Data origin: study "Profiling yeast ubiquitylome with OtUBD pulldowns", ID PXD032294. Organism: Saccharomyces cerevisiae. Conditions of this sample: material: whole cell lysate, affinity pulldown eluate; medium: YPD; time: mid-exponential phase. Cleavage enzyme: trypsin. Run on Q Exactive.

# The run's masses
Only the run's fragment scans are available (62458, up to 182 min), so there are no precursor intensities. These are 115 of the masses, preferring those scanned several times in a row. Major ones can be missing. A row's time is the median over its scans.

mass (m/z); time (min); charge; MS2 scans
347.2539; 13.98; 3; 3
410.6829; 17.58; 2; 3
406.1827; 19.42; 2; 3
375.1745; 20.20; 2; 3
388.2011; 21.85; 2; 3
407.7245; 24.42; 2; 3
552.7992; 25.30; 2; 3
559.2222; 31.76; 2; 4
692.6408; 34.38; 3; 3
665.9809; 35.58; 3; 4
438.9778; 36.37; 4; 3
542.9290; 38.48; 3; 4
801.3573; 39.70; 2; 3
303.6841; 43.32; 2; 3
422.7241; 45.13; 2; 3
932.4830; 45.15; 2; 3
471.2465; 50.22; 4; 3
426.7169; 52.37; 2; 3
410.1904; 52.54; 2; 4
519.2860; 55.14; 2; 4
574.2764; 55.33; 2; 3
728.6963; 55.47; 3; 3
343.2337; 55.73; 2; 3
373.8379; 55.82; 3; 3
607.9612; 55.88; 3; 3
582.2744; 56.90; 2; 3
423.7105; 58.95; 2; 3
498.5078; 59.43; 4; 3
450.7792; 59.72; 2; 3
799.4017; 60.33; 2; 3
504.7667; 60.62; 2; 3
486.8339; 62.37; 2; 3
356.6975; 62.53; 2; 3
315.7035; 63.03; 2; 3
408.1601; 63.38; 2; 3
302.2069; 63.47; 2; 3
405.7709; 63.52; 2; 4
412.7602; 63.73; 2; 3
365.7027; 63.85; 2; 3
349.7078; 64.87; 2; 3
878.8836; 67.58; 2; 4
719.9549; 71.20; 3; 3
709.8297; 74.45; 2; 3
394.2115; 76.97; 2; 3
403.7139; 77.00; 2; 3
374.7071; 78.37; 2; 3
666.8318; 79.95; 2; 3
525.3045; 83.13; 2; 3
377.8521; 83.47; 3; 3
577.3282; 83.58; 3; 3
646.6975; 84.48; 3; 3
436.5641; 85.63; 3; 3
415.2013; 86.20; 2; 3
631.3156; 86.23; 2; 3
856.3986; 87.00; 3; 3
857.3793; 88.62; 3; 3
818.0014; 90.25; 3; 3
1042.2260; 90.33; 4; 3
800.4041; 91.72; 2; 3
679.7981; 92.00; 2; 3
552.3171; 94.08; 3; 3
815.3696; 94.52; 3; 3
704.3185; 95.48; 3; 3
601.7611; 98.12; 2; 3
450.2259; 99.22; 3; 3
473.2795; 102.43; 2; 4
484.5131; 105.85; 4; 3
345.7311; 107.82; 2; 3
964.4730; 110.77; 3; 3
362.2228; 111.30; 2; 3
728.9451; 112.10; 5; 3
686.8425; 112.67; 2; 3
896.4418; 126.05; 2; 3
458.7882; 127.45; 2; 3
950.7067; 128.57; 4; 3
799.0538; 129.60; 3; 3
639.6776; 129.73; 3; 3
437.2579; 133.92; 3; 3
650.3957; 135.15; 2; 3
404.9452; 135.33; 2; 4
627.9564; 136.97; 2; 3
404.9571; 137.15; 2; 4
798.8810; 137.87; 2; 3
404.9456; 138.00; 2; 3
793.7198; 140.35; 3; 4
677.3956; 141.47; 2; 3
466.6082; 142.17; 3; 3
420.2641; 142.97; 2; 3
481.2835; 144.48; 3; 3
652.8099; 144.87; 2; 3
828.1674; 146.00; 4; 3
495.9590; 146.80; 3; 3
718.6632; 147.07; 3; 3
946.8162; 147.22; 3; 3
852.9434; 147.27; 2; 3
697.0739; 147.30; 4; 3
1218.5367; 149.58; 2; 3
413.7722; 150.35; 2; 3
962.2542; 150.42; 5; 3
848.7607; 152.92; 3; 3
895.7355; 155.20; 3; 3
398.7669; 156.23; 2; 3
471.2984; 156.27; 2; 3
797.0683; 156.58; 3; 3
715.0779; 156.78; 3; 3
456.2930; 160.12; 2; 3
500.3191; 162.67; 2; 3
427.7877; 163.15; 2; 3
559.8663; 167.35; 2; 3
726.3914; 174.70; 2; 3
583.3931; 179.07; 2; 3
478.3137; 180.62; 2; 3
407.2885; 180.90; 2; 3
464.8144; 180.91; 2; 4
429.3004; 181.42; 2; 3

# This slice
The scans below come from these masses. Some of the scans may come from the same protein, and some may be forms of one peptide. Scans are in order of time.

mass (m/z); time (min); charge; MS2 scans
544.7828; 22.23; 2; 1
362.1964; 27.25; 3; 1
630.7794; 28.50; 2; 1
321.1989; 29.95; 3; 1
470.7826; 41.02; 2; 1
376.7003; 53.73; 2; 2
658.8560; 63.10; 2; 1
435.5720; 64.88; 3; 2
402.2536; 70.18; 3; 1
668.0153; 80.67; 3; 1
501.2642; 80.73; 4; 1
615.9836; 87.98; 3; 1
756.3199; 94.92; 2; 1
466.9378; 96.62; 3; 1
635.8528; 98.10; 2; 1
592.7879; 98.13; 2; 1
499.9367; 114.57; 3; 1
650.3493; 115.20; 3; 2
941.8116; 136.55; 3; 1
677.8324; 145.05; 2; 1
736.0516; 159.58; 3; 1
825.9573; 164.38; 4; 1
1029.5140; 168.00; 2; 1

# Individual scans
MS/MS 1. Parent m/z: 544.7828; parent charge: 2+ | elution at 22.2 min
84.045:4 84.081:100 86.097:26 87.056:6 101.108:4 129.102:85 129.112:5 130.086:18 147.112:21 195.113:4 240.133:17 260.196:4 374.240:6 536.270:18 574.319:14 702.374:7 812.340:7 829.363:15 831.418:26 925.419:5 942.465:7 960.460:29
Fragment matches:
- E-H2O immonium, 84.045
- K-NH3 immonium, 84.081
- L/I immonium, 86.097
- N immonium, 87.056
- a1, 101.108
- y1-H2O, 129.102
- y1-NH3, 130.086
- y1, 147.112
- b2-H2O, 240.133
- y2, 260.196
- y3, 374.240
- prec-NH3++, 536.270
- y5, 574.319
- y6, 702.374
- b7-NH3, 812.340
- b7, 829.363
- y7, 831.418
- b8-NH3, 925.419
- y8, 960.460
Sequence: KEEQAENLK - confident
Protein: Pescadillo homolog (NOP7, P53261)

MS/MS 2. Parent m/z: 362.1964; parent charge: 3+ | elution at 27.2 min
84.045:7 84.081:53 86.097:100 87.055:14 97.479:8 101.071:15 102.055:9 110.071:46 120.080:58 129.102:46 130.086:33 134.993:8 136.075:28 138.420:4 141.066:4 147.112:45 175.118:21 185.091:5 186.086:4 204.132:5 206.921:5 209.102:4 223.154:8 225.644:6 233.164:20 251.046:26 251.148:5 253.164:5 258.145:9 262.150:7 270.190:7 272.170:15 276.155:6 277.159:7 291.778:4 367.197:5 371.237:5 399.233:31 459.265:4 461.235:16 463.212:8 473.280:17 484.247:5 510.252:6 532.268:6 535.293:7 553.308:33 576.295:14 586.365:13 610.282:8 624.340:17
Fragment matches:
- E-H2O immonium, 84.045
- K-NH3 immonium, 84.081
- L/I immonium, 86.097
- N immonium, 87.055
- E immonium, 102.055
- y1-H2O, 129.102
- y1-NH3, 130.086
- y1, 147.112
- b2-NH3, 253.164
- y2-H2O, 258.145
- b2, 270.190
- y2, 276.155
- b5++, 277.159
- a3, 371.237
- b3, 399.233
- y4, 461.235
- y5, 532.268
- b5-H2O, 535.293
- b5, 553.308
- b6, 624.340
Sequence: LREPGANAEK - confident
Protein: Serine/threonine-protein kinase GIN4 (GIN4, Q12263)

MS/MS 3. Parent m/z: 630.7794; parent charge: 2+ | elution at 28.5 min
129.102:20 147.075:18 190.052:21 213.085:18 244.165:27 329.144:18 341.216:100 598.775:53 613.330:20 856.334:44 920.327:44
Fragment matches:
- y1-H2O, 129.102
- b1, 190.052
- y2, 244.165
- y3, 341.216
- b7, 920.327
Sequence: [Acetyl]-M[Oxidation]NDDRETPPK - fairly confident
Protein: Phospholipid-transporting ATPase DRS2 (DRS2, P39524)

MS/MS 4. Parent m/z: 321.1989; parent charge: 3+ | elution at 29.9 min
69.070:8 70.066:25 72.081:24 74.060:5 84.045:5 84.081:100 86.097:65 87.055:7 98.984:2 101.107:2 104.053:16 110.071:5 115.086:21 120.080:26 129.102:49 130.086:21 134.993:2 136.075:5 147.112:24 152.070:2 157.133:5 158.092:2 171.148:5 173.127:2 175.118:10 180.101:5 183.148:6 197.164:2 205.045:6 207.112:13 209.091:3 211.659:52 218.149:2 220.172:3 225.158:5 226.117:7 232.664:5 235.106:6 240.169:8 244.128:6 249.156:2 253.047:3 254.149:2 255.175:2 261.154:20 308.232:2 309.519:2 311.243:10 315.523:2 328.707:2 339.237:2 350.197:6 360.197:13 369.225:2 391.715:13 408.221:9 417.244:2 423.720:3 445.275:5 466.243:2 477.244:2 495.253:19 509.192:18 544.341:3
Fragment matches:
- P immonium, 70.066
- y1++, 74.060
- K-NH3 immonium, 84.081
- L/I immonium, 86.097
- N immonium, 87.055
- a1, 101.107
- F immonium, 120.080
- b2++, 129.102
- y1-NH3, 130.086
- y1, 147.112
- b2-NH3, 240.169
- y2-NH3, 244.128
- y2, 261.154
- prec-NH3+++, 315.523
- internal KPI, 339.237
- y3, 408.221
- y7++, 417.244
- y4-H2O, 477.244
- y4, 495.253
Sequence: KKPISFNK - confident
Protein: Serine/threonine-protein kinase GIN4 (GIN4, Q12263)

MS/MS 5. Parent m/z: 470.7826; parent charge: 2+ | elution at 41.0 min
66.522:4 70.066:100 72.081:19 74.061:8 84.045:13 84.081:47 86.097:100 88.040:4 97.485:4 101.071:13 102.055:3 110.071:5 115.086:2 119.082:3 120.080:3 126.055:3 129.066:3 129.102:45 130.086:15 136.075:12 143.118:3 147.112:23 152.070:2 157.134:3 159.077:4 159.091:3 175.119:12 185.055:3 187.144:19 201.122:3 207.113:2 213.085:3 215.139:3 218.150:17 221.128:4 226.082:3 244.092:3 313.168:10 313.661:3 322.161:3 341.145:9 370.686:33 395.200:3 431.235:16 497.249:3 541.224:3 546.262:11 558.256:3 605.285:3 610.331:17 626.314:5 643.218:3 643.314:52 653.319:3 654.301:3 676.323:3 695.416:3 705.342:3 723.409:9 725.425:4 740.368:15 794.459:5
Fragment matches:
- P immonium, 70.066
- E-H2O immonium, 84.045
- K-NH3 immonium, 84.081
- L/I immonium, 86.097
- E immonium, 102.055
- y1-H2O, 129.102
- y1-NH3, 130.086
- y1, 147.112
- y2-NH3, 201.122
- y2, 218.150
- internal PEN, 341.145
- b4, 497.249
- b5, 610.331
- a6, 695.416
- b6, 723.409
- b7, 794.459
Sequence: RPENLLAK - tentative
Protein: Vacuolar protein sorting-associated protein 41 (VPS41, P38959), if the peptide is right

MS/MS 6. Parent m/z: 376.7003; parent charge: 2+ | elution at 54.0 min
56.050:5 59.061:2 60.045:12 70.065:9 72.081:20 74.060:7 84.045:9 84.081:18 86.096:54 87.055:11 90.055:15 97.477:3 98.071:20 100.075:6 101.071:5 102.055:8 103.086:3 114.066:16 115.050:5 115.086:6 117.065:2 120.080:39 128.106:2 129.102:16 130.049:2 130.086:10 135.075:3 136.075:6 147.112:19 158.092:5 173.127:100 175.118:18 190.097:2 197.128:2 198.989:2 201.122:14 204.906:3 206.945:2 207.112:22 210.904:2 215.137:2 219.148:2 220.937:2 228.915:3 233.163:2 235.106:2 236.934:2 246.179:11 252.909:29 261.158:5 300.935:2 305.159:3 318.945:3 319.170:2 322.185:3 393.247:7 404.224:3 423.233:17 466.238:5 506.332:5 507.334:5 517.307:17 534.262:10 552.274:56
Fragment matches: no ion series assigned
Sequence: no peptide assigned

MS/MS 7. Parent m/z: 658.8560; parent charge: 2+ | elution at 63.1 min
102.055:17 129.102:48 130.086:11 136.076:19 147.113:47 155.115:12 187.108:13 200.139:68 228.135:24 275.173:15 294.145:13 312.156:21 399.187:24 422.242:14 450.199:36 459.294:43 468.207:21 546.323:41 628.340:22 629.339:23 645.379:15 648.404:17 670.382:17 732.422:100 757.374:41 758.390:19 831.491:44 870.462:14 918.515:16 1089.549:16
Fragment matches:
- y1-H2O, 129.102
- y1-NH3, 130.086
- y1, 147.113
- internal SV, 187.108
- b3-H2O, 294.145
- b3, 312.156
- b4, 399.187
- y4, 459.294
- b5-H2O, 468.207
- y5, 546.323
- y7, 732.422
- y8, 831.491
- y9, 918.515
Sequence: [Gln->pyro-Glu]-QSISSVSVSPSKK - confident
Protein: Serine/threonine-protein kinase GIN4 (GIN4, Q12263)

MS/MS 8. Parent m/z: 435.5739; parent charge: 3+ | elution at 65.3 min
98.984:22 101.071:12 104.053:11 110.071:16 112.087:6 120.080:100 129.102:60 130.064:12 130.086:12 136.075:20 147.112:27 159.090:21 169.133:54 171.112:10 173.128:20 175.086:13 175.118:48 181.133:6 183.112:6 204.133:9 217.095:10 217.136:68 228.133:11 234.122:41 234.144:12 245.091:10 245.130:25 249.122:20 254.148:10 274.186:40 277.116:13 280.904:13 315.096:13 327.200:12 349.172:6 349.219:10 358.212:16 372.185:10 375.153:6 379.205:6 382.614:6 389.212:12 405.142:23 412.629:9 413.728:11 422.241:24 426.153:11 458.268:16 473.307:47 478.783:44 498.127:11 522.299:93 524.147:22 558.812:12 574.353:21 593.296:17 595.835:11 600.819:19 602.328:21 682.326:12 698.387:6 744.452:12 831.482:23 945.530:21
Fragment matches:
- Q immonium, 101.071
- R-NH3 immonium, 112.087
- F immonium, 120.080
- y1, 175.118
- a2, 234.122
- b2-NH3, 245.091
- y6++, 358.212
- y7-NH3++, 413.728
- y7++, 422.241
- y4, 458.268
- y8++, 478.783
- y9++, 522.299
- y10++, 595.835
- y6-NH3, 698.387
Sequence: NFSLQTRPVSR - confident
Protein: Serine/threonine-protein kinase GIN4 (GIN4, Q12263)
Probable second peptide in the scan: IMLNSGITPTKK/3 at m/z 434.92, with y1 147.112, b2 245.130, y4 473.307, y5 574.353, y7 744.452, y9 945.530

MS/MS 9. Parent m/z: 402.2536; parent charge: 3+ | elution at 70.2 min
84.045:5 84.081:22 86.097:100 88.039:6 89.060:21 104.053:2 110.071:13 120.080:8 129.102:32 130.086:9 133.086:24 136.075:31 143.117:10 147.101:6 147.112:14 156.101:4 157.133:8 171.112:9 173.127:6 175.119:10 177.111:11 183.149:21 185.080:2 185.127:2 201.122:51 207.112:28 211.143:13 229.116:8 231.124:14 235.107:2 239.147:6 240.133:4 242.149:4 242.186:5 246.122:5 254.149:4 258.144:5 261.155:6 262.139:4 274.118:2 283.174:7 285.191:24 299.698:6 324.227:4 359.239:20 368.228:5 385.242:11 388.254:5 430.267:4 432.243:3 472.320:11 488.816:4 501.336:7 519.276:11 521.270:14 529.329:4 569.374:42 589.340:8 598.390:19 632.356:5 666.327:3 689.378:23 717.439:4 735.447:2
Fragment matches:
- Q-NH3 immonium, 84.045
- K-NH3 immonium, 84.081
- L/I immonium, 86.097
- a1, 88.039
- H immonium, 110.071
- y1-H2O, 129.102
- y1-NH3, 130.086
- y1, 147.112
- a2, 201.122
- b2, 229.116
- y2-NH3, 258.144
- y5++, 299.698
- internal PLL, 324.227
- y6++, 368.228
- y3, 388.254
- y8++, 488.816
- y4, 501.336
- b5-H2O, 589.340
- y5, 598.390
- y6, 735.447
Sequence: DILKHPLLQK - confident
Protein: Serine/threonine-protein kinase GIN4 (GIN4, Q12263)

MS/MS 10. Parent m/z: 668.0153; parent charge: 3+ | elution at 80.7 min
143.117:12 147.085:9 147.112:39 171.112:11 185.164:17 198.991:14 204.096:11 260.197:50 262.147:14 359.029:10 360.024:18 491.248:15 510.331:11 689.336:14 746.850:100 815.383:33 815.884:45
Fragment matches:
- y1, 147.112
- y2, 260.197
- y4, 510.331
- b11++, 689.336
- b12++, 746.850
- b13++, 815.383
- b13++ M+1, 815.884
Sequence: RLEENRDSYTLDHIIK - fairly confident
Protein: Pescadillo homolog (NOP7, P53261)

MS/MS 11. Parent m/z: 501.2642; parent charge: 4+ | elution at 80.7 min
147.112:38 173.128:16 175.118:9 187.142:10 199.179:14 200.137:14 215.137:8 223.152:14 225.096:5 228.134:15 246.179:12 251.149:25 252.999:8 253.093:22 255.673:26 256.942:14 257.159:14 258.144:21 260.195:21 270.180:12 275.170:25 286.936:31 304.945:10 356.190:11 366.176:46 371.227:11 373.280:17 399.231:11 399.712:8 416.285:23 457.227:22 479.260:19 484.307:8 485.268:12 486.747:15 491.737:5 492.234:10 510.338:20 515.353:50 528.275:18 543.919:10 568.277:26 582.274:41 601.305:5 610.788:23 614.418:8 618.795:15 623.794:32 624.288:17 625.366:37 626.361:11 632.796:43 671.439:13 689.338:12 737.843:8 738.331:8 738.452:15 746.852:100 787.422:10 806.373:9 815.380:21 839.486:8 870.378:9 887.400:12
The same neutral mass as scan 10, at another charge and at about the same time. The peaks in common include scan 10's b11++, b12++, b13++, y1, y2 and y4.
Fragment matches:
- y1, 147.112
- y3++, 187.142
- internal TL, 215.137
- internal HI-CO, 223.152
- internal DH-CO, 225.096
- internal HI, 251.149
- internal DH, 253.093
- y4++, 255.673
- y2, 260.195
- internal LDH, 366.176
- y3, 373.280
- b3, 399.231
- b6++, 399.712
- b7++, 457.227
- internal LDHI, 479.260
- b8-H2O++, 491.737
- b8-NH3++, 492.234
- y4, 510.338
- b4, 528.275
- b13+++, 543.919
- b9++, 582.274
- b10-H2O++, 623.794
- b10-NH3++, 624.288
- y5, 625.366
- b10++, 632.796
- b11++, 689.338
- b12-H2O++, 737.843
- b12-NH3++, 738.331
- y6, 738.452
- b12++, 746.852
- b13-H2O++, 806.373
- b13++, 815.380
- y7, 839.486
Sequence: RLEENRDSYTLDHIIK - confident
Protein: Pescadillo homolog (NOP7, P53261)

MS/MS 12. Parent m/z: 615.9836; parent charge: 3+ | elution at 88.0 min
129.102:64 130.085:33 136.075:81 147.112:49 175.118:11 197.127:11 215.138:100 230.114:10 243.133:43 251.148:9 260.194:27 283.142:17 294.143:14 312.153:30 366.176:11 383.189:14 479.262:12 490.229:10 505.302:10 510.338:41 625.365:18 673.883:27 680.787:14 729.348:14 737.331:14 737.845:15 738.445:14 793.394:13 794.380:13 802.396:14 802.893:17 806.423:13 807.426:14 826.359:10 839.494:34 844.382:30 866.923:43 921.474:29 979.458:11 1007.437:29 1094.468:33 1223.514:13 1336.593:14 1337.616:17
Compared with scan 10, the neutral mass is about 156.10 Da lighter. Shared peaks include that scan's y1, y2 and y4. Shifted by that mass, divided by the ion's charge: that scan's b13++ to 737.331 (b12++ here).
Fragment matches:
- y1-H2O, 129.102
- y1-NH3, 130.085
- Y immonium, 136.075
- y1, 147.112
- a2, 215.138
- b2, 243.133
- internal HI, 251.148
- y2, 260.194
- internal LDH, 366.176
- internal LDHI, 479.262
- y4, 510.338
- y5, 625.365
- b12++, 737.331
- y6, 738.445
- y13-H2O++, 793.394
- y13++, 802.396
- y13++ M+1, 802.893
- b7-H2O, 826.359
- y7, 839.494
- b7, 844.382
- y14++, 866.923
- b8, 1007.437
- b11, 1336.593
Sequence: LEENRDSYTLDHIIK - confident
Protein: Pescadillo homolog (NOP7, P53261)

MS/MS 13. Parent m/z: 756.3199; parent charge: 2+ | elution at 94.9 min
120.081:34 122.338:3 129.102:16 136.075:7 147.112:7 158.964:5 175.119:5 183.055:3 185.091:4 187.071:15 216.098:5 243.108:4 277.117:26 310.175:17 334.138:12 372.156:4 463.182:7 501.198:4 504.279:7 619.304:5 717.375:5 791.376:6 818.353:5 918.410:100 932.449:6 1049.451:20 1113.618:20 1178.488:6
Fragment matches:
- F immonium, 120.081
- y1, 175.119
- internal PS, 185.091
- b2, 187.071
- internal EF, 277.117
- b3, 334.138
- b4, 463.182
- y4, 504.279
- y5, 619.304
- y8, 918.410
- y9, 1049.451
- y10, 1178.488
Sequence: GEFEMPSDDEISR - confident
Protein: Serine/threonine-protein kinase GIN4 (GIN4, Q12263)

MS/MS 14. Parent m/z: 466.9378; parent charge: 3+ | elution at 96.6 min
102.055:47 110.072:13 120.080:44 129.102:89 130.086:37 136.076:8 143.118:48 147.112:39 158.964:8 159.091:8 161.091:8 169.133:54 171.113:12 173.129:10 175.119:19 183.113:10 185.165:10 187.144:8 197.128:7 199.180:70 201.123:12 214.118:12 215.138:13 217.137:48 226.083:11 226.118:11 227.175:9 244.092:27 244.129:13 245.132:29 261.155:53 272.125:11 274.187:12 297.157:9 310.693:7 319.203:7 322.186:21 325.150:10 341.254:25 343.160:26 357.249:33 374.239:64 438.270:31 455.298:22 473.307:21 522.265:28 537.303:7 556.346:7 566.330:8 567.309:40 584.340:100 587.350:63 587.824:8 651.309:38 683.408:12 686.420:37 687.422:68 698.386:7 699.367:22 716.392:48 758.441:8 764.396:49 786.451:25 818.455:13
Fragment matches:
- E immonium, 102.055
- y1-H2O, 129.102
- y1-NH3, 130.086
- y1, 147.112
- y2-NH3, 244.129
- y2, 261.155
- internal VNE-H2O, 325.150
- b3, 341.254
- internal VNE, 343.160
- y3, 374.239
- b4-NH3, 438.270
- b4, 455.298
- y4, 473.307
- a5, 556.346
- b5-H2O, 566.330
- b5-NH3, 567.309
- b5, 584.340
- y5, 587.350
- b6, 683.408
- y6-H2O, 698.386
- y6-NH3, 699.367
- y6, 716.392
Sequence: KLVNEVENVLNK - confident
Protein: Serine/threonine-protein kinase GIN4 (GIN4, Q12263)

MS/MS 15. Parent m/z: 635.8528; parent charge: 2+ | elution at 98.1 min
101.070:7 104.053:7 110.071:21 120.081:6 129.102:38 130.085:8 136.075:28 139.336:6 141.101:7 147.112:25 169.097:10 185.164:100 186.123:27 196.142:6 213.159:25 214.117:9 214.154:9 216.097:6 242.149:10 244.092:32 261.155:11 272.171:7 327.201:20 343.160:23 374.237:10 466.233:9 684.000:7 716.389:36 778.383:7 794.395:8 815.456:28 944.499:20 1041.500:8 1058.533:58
Relative to scan 14, this peptide measures about 128.10 Da lighter. Shared peaks include that scan's y1, y2, y3 and y6. Moved by the same mass: that scan's b3 to 213.159 (b2 here), b4 to 327.201 (b3 here).
Fragment matches:
- y1-H2O, 129.102
- y1-NH3, 130.085
- y1, 147.112
- a2, 185.164
- internal VN-CO, 186.123
- b2, 213.159
- internal VN, 214.117
- internal NE-CO, 216.097
- internal NE, 244.092
- y2, 261.155
- b3, 327.201
- internal VNE, 343.160
- y3, 374.237
- y6, 716.389
- y7, 815.456
- y8, 944.499
- y9, 1058.533
Sequence: LVNEVENVLNK - confident
Protein: Serine/threonine-protein kinase GIN4 (GIN4, Q12263)

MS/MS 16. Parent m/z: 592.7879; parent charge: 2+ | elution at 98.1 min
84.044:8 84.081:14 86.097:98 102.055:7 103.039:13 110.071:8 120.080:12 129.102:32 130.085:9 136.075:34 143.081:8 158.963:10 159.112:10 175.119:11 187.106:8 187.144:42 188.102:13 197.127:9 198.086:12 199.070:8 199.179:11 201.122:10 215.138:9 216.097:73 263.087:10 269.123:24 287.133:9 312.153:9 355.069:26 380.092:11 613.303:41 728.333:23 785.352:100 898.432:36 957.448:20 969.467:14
Fragment matches:
- L/I immonium, 86.097
- F immonium, 120.080
- y1, 175.119
- a2, 188.102
- b2-H2O, 198.086
- b2-NH3, 199.070
- b2, 216.097
- b3-H2O, 269.123
- b3, 287.133
- y5, 613.303
- y6, 728.333
- y7, 785.352
- y8, 898.432
- y9, 969.467
Sequence: NTAIGN[Deamidated]GSFFR - confident
Protein: Serine/threonine-protein kinase GIN4 (GIN4, Q12263)

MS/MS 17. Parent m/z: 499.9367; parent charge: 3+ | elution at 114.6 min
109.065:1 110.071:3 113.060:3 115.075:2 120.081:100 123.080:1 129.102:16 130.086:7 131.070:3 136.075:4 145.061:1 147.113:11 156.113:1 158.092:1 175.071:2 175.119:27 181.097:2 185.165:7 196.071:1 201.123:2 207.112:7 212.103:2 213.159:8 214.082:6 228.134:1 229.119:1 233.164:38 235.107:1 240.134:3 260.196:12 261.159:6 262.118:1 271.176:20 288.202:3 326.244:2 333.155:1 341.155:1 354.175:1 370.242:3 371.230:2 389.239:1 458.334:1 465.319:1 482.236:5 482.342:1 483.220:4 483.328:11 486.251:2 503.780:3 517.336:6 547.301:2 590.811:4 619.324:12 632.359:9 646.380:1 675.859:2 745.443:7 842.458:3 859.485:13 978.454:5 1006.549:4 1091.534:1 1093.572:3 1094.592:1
Fragment matches:
- F immonium, 120.081
- y1-H2O, 129.102
- y1-NH3, 130.086
- internal GS, 145.061
- y1, 147.113
- internal SS, 175.071
- internal ID-CO, 201.123
- internal SF-CO, 207.112
- internal NI, 228.134
- internal ID, 229.119
- a2, 233.164
- internal SF, 235.107
- y2, 260.196
- b2, 261.159
- internal FN, 262.118
- y3-H2O, 371.230
- y3, 389.239
- internal IDKE, 486.251
- y8++, 503.780
- y4, 517.336
- y9++, 547.301
- y10++, 590.811
- y11++, 619.324
- y5, 632.359
- y12++, 675.859
- y6, 745.443
- y7-NH3, 842.458
- y7, 859.485
- y8, 1006.549
- b10-H2O, 1091.534
- y9, 1093.572
Sequence: FLGSSFNIDKELK - confident
Protein: Serine/threonine-protein kinase GIN4 (GIN4, Q12263)

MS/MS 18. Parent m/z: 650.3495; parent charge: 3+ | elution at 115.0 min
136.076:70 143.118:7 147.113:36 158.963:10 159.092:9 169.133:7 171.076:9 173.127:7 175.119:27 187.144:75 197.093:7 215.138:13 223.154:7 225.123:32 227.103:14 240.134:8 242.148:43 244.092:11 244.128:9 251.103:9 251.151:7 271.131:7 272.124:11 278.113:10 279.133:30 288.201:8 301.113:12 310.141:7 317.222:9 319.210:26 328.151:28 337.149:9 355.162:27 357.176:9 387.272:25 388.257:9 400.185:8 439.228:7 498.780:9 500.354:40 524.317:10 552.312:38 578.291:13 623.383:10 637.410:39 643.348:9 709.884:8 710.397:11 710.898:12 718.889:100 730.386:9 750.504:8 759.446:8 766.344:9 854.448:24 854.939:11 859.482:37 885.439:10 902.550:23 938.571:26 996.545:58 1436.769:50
Fragment matches:
- y1, 147.113
- b2-NH3, 225.123
- b2, 242.148
- internal DGV, 272.124
- internal QDG, 301.113
- internal PET-H2O, 310.141
- y3, 317.222
- internal PET, 328.151
- b3, 357.176
- y4, 388.257
- internal QDGV, 400.185
- y9++, 498.780
- internal PETIH, 578.291
- y13-H2O++, 709.884
- y13++, 718.889
- y16++, 854.448
- y8, 859.482
- y9, 996.545
- y13, 1436.769
Sequence: LQDGVPETIHTLQEAGIK - fairly confident
Protein: Phospholipid-transporting ATPase DRS2 (DRS2, P39524)

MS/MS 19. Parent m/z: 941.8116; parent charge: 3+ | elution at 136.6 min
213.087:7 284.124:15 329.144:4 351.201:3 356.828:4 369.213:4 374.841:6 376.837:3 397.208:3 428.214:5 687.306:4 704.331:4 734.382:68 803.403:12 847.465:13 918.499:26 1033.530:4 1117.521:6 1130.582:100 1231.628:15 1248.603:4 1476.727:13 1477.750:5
Fragment matches:
- internal PD, 213.087
- internal PDA, 284.124
- internal PDAL, 397.208
- b7-NH3, 687.306
- b7, 704.331
- y6, 734.382
- b8, 803.403
- y7, 847.465
- y8, 918.499
- y9, 1033.530
- b12-H2O, 1117.521
- y10, 1130.582
- y11, 1231.628
- y14, 1476.727
Sequence: AVFNTGNVSGTSIVGSTTPDALPYGIER - fairly confident
Protein: Serine/threonine-protein kinase GIN4 (GIN4, Q12263)

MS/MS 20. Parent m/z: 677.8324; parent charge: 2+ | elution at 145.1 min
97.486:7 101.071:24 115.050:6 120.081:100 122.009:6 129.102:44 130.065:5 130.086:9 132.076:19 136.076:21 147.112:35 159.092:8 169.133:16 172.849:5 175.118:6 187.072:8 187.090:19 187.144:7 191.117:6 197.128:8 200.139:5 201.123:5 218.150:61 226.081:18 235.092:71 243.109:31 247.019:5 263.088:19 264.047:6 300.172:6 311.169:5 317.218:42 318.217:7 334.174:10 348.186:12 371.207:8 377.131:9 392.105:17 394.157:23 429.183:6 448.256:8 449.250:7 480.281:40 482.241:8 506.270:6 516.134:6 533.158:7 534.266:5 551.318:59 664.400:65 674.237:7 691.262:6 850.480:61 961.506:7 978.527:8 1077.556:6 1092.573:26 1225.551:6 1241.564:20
Fragment matches:
- Q immonium, 101.071
- y1-H2O, 129.102
- y1-NH3, 130.086
- Y immonium, 136.076
- y1, 147.112
- W immonium, 159.092
- y2-H2O, 200.139
- y2-NH3, 201.123
- y2, 218.150
- a2, 235.092
- internal NQ, 243.109
- b2, 263.088
- internal C[Methylthio]N, 264.047
- internal WL, 300.172
- y3, 317.218
- internal AYV, 334.174
- internal WLA, 371.207
- b3, 377.131
- internal C[Methylthio]NQ, 392.105
- y4, 480.281
- internal WLAY, 534.266
- y5, 551.318
- y6, 664.400
- b5-NH3, 674.237
- b5, 691.262
- y7, 850.480
- y8-NH3, 961.506
- y8, 978.527
- y9, 1092.573
- y10, 1241.564
Sequence: IC[Methylthio]NQWLAYVAK - fairly confident
Protein: Pescadillo homolog (NOP7, P53261)

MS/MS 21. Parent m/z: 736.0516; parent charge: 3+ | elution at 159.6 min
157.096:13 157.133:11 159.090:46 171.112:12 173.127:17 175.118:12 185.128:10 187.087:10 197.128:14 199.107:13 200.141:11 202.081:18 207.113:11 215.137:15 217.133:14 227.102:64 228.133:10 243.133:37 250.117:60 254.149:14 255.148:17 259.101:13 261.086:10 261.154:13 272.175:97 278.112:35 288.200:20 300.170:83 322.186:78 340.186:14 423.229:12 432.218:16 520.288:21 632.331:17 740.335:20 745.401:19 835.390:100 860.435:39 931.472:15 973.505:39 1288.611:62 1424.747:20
Fragment matches:
- W immonium, 159.090
- y1, 175.118
- internal VP, 197.128
- internal PE-CO, 199.107
- internal PE, 227.102
- internal NI, 228.133
- a2, 272.175
- b2, 300.170
- y2, 322.186
- internal PFKF, 520.288
- y7, 835.390
- y11, 1288.611
Sequence: WLVPFKFPENIPSDVDFR - fairly confident
Protein: Pescadillo homolog (NOP7, P53261)

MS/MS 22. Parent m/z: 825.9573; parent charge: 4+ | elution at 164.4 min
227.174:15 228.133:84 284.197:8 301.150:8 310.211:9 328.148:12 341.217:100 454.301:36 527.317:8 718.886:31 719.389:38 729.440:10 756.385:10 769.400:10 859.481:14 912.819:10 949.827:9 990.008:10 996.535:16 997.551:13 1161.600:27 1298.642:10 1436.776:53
Compared with scan 18, this peptide measures about 1351.77 Da heavier. The peaks in common include that scan's y8, y9, y13 and y13++.
Fragment matches:
- internal LI, 227.174
- b2, 228.133
- internal LIG, 284.197
- internal GATA, 301.150
- internal PET, 328.148
- b3, 341.217
- b4, 454.301
- y13++, 718.886
- y13++ M+1, 719.389
- y8, 859.481
- y27+++, 949.827
- y9, 996.535
- y13, 1436.776
Sequence: NLILIGATAIEDKLQDGVPETIHTLQEAGIK - tentative
Protein: Phospholipid-transporting ATPase DRS2 (DRS2, P39524), if the peptide is right

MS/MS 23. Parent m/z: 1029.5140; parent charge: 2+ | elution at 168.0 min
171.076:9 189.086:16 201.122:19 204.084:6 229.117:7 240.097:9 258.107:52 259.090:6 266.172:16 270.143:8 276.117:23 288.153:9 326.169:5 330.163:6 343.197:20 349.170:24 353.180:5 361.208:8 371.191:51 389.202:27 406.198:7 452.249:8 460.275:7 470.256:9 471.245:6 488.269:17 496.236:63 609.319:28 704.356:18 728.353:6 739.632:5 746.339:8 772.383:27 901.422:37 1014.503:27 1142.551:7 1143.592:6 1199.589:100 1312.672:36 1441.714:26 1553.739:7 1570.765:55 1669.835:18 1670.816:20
Fragment matches:
- b2-H2O, 171.076
- b2, 189.086
- internal SL, 201.122
- internal VE, 229.117
- b3-H2O, 258.107
- internal EE, 259.090
- internal SSL-H2O, 270.143
- b3, 276.117
- internal SSL, 288.153
- y3, 349.170
- a4, 361.208
- b4-H2O, 371.191
- b4, 389.202
- internal IEY, 406.198
- a5, 460.275
- b5-H2O, 470.256
- internal LVEE, 471.245
- b5, 488.269
- y4, 496.236
- y5, 609.319
- y6, 772.383
- y7, 901.422
- y8, 1014.503
- y10, 1199.589
- y11, 1312.672
- y12, 1441.714
- y13-NH3, 1553.739
- y13, 1570.765
- y14, 1669.835
Sequence: TSSLVEELGQIEYIFSDK - confident
Protein: Phospholipid-transporting ATPase DRS2 (DRS2, P39524)

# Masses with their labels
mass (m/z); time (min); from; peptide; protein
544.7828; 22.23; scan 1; KEEQAENLK; NOP7
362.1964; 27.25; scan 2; LREPGANAEK; GIN4
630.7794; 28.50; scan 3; [Acetyl]-M[Oxidation]NDDRETPPK; DRS2
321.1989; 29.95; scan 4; KKPISFNK; GIN4
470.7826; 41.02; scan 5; RPENLLAK (only a guess); VPS41, if the peptide is right
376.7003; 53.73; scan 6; no label; -
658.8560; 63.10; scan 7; [Gln->pyro-Glu]-QSISSVSVSPSKK; GIN4
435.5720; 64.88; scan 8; NFSLQTRPVSR; GIN4
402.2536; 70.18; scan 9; DILKHPLLQK; GIN4
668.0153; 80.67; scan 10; RLEENRDSYTLDHIIK; NOP7
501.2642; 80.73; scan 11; RLEENRDSYTLDHIIK; NOP7
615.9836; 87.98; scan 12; LEENRDSYTLDHIIK; NOP7
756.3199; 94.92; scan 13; GEFEMPSDDEISR; GIN4
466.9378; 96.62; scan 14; KLVNEVENVLNK; GIN4
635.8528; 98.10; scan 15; LVNEVENVLNK; GIN4
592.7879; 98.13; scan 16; NTAIGN[Deamidated]GSFFR; GIN4
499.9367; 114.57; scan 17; FLGSSFNIDKELK; GIN4
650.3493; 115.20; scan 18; LQDGVPETIHTLQEAGIK; DRS2
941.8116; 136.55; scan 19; AVFNTGNVSGTSIVGSTTPDALPYGIER; GIN4
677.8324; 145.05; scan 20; IC[Methylthio]NQWLAYVAK; NOP7
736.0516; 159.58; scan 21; WLVPFKFPENIPSDVDFR; NOP7
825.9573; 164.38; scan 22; NLILIGATAIEDKLQDGVPETIHTLQEAGIK (uncertain); DRS2, if the peptide is right
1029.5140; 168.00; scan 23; TSSLVEELGQIEYIFSDK; DRS2

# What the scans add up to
- Scans 1, 10, 11, 12, 20 and 21: 5 peptides of Pescadillo homolog (NOP7, P53261). These scans cover residues 104-119, 162-172, 199-216 and 577-585 of its 605 residues.
- Scans 2, 4, 7, 8, 9, 13, 14, 15, 16, 17 and 19: 11 peptides of Serine/threonine-protein kinase GIN4 (GIN4, Q12263). These scans cover residues 53-80, 248-260, 282-291, 345-354, 381-393, 415-422, 664-674, 716-728, 1022-1032 and 1125-1136 of its 1142 residues.
- Scans 3, 18 and 23: 3 peptides of Phospholipid-transporting ATPase DRS2 (DRS2, P39524). These scans cover residues 1-10, 544-561 and 813-830 of its 1355 residues. Scan 22 may belong here too.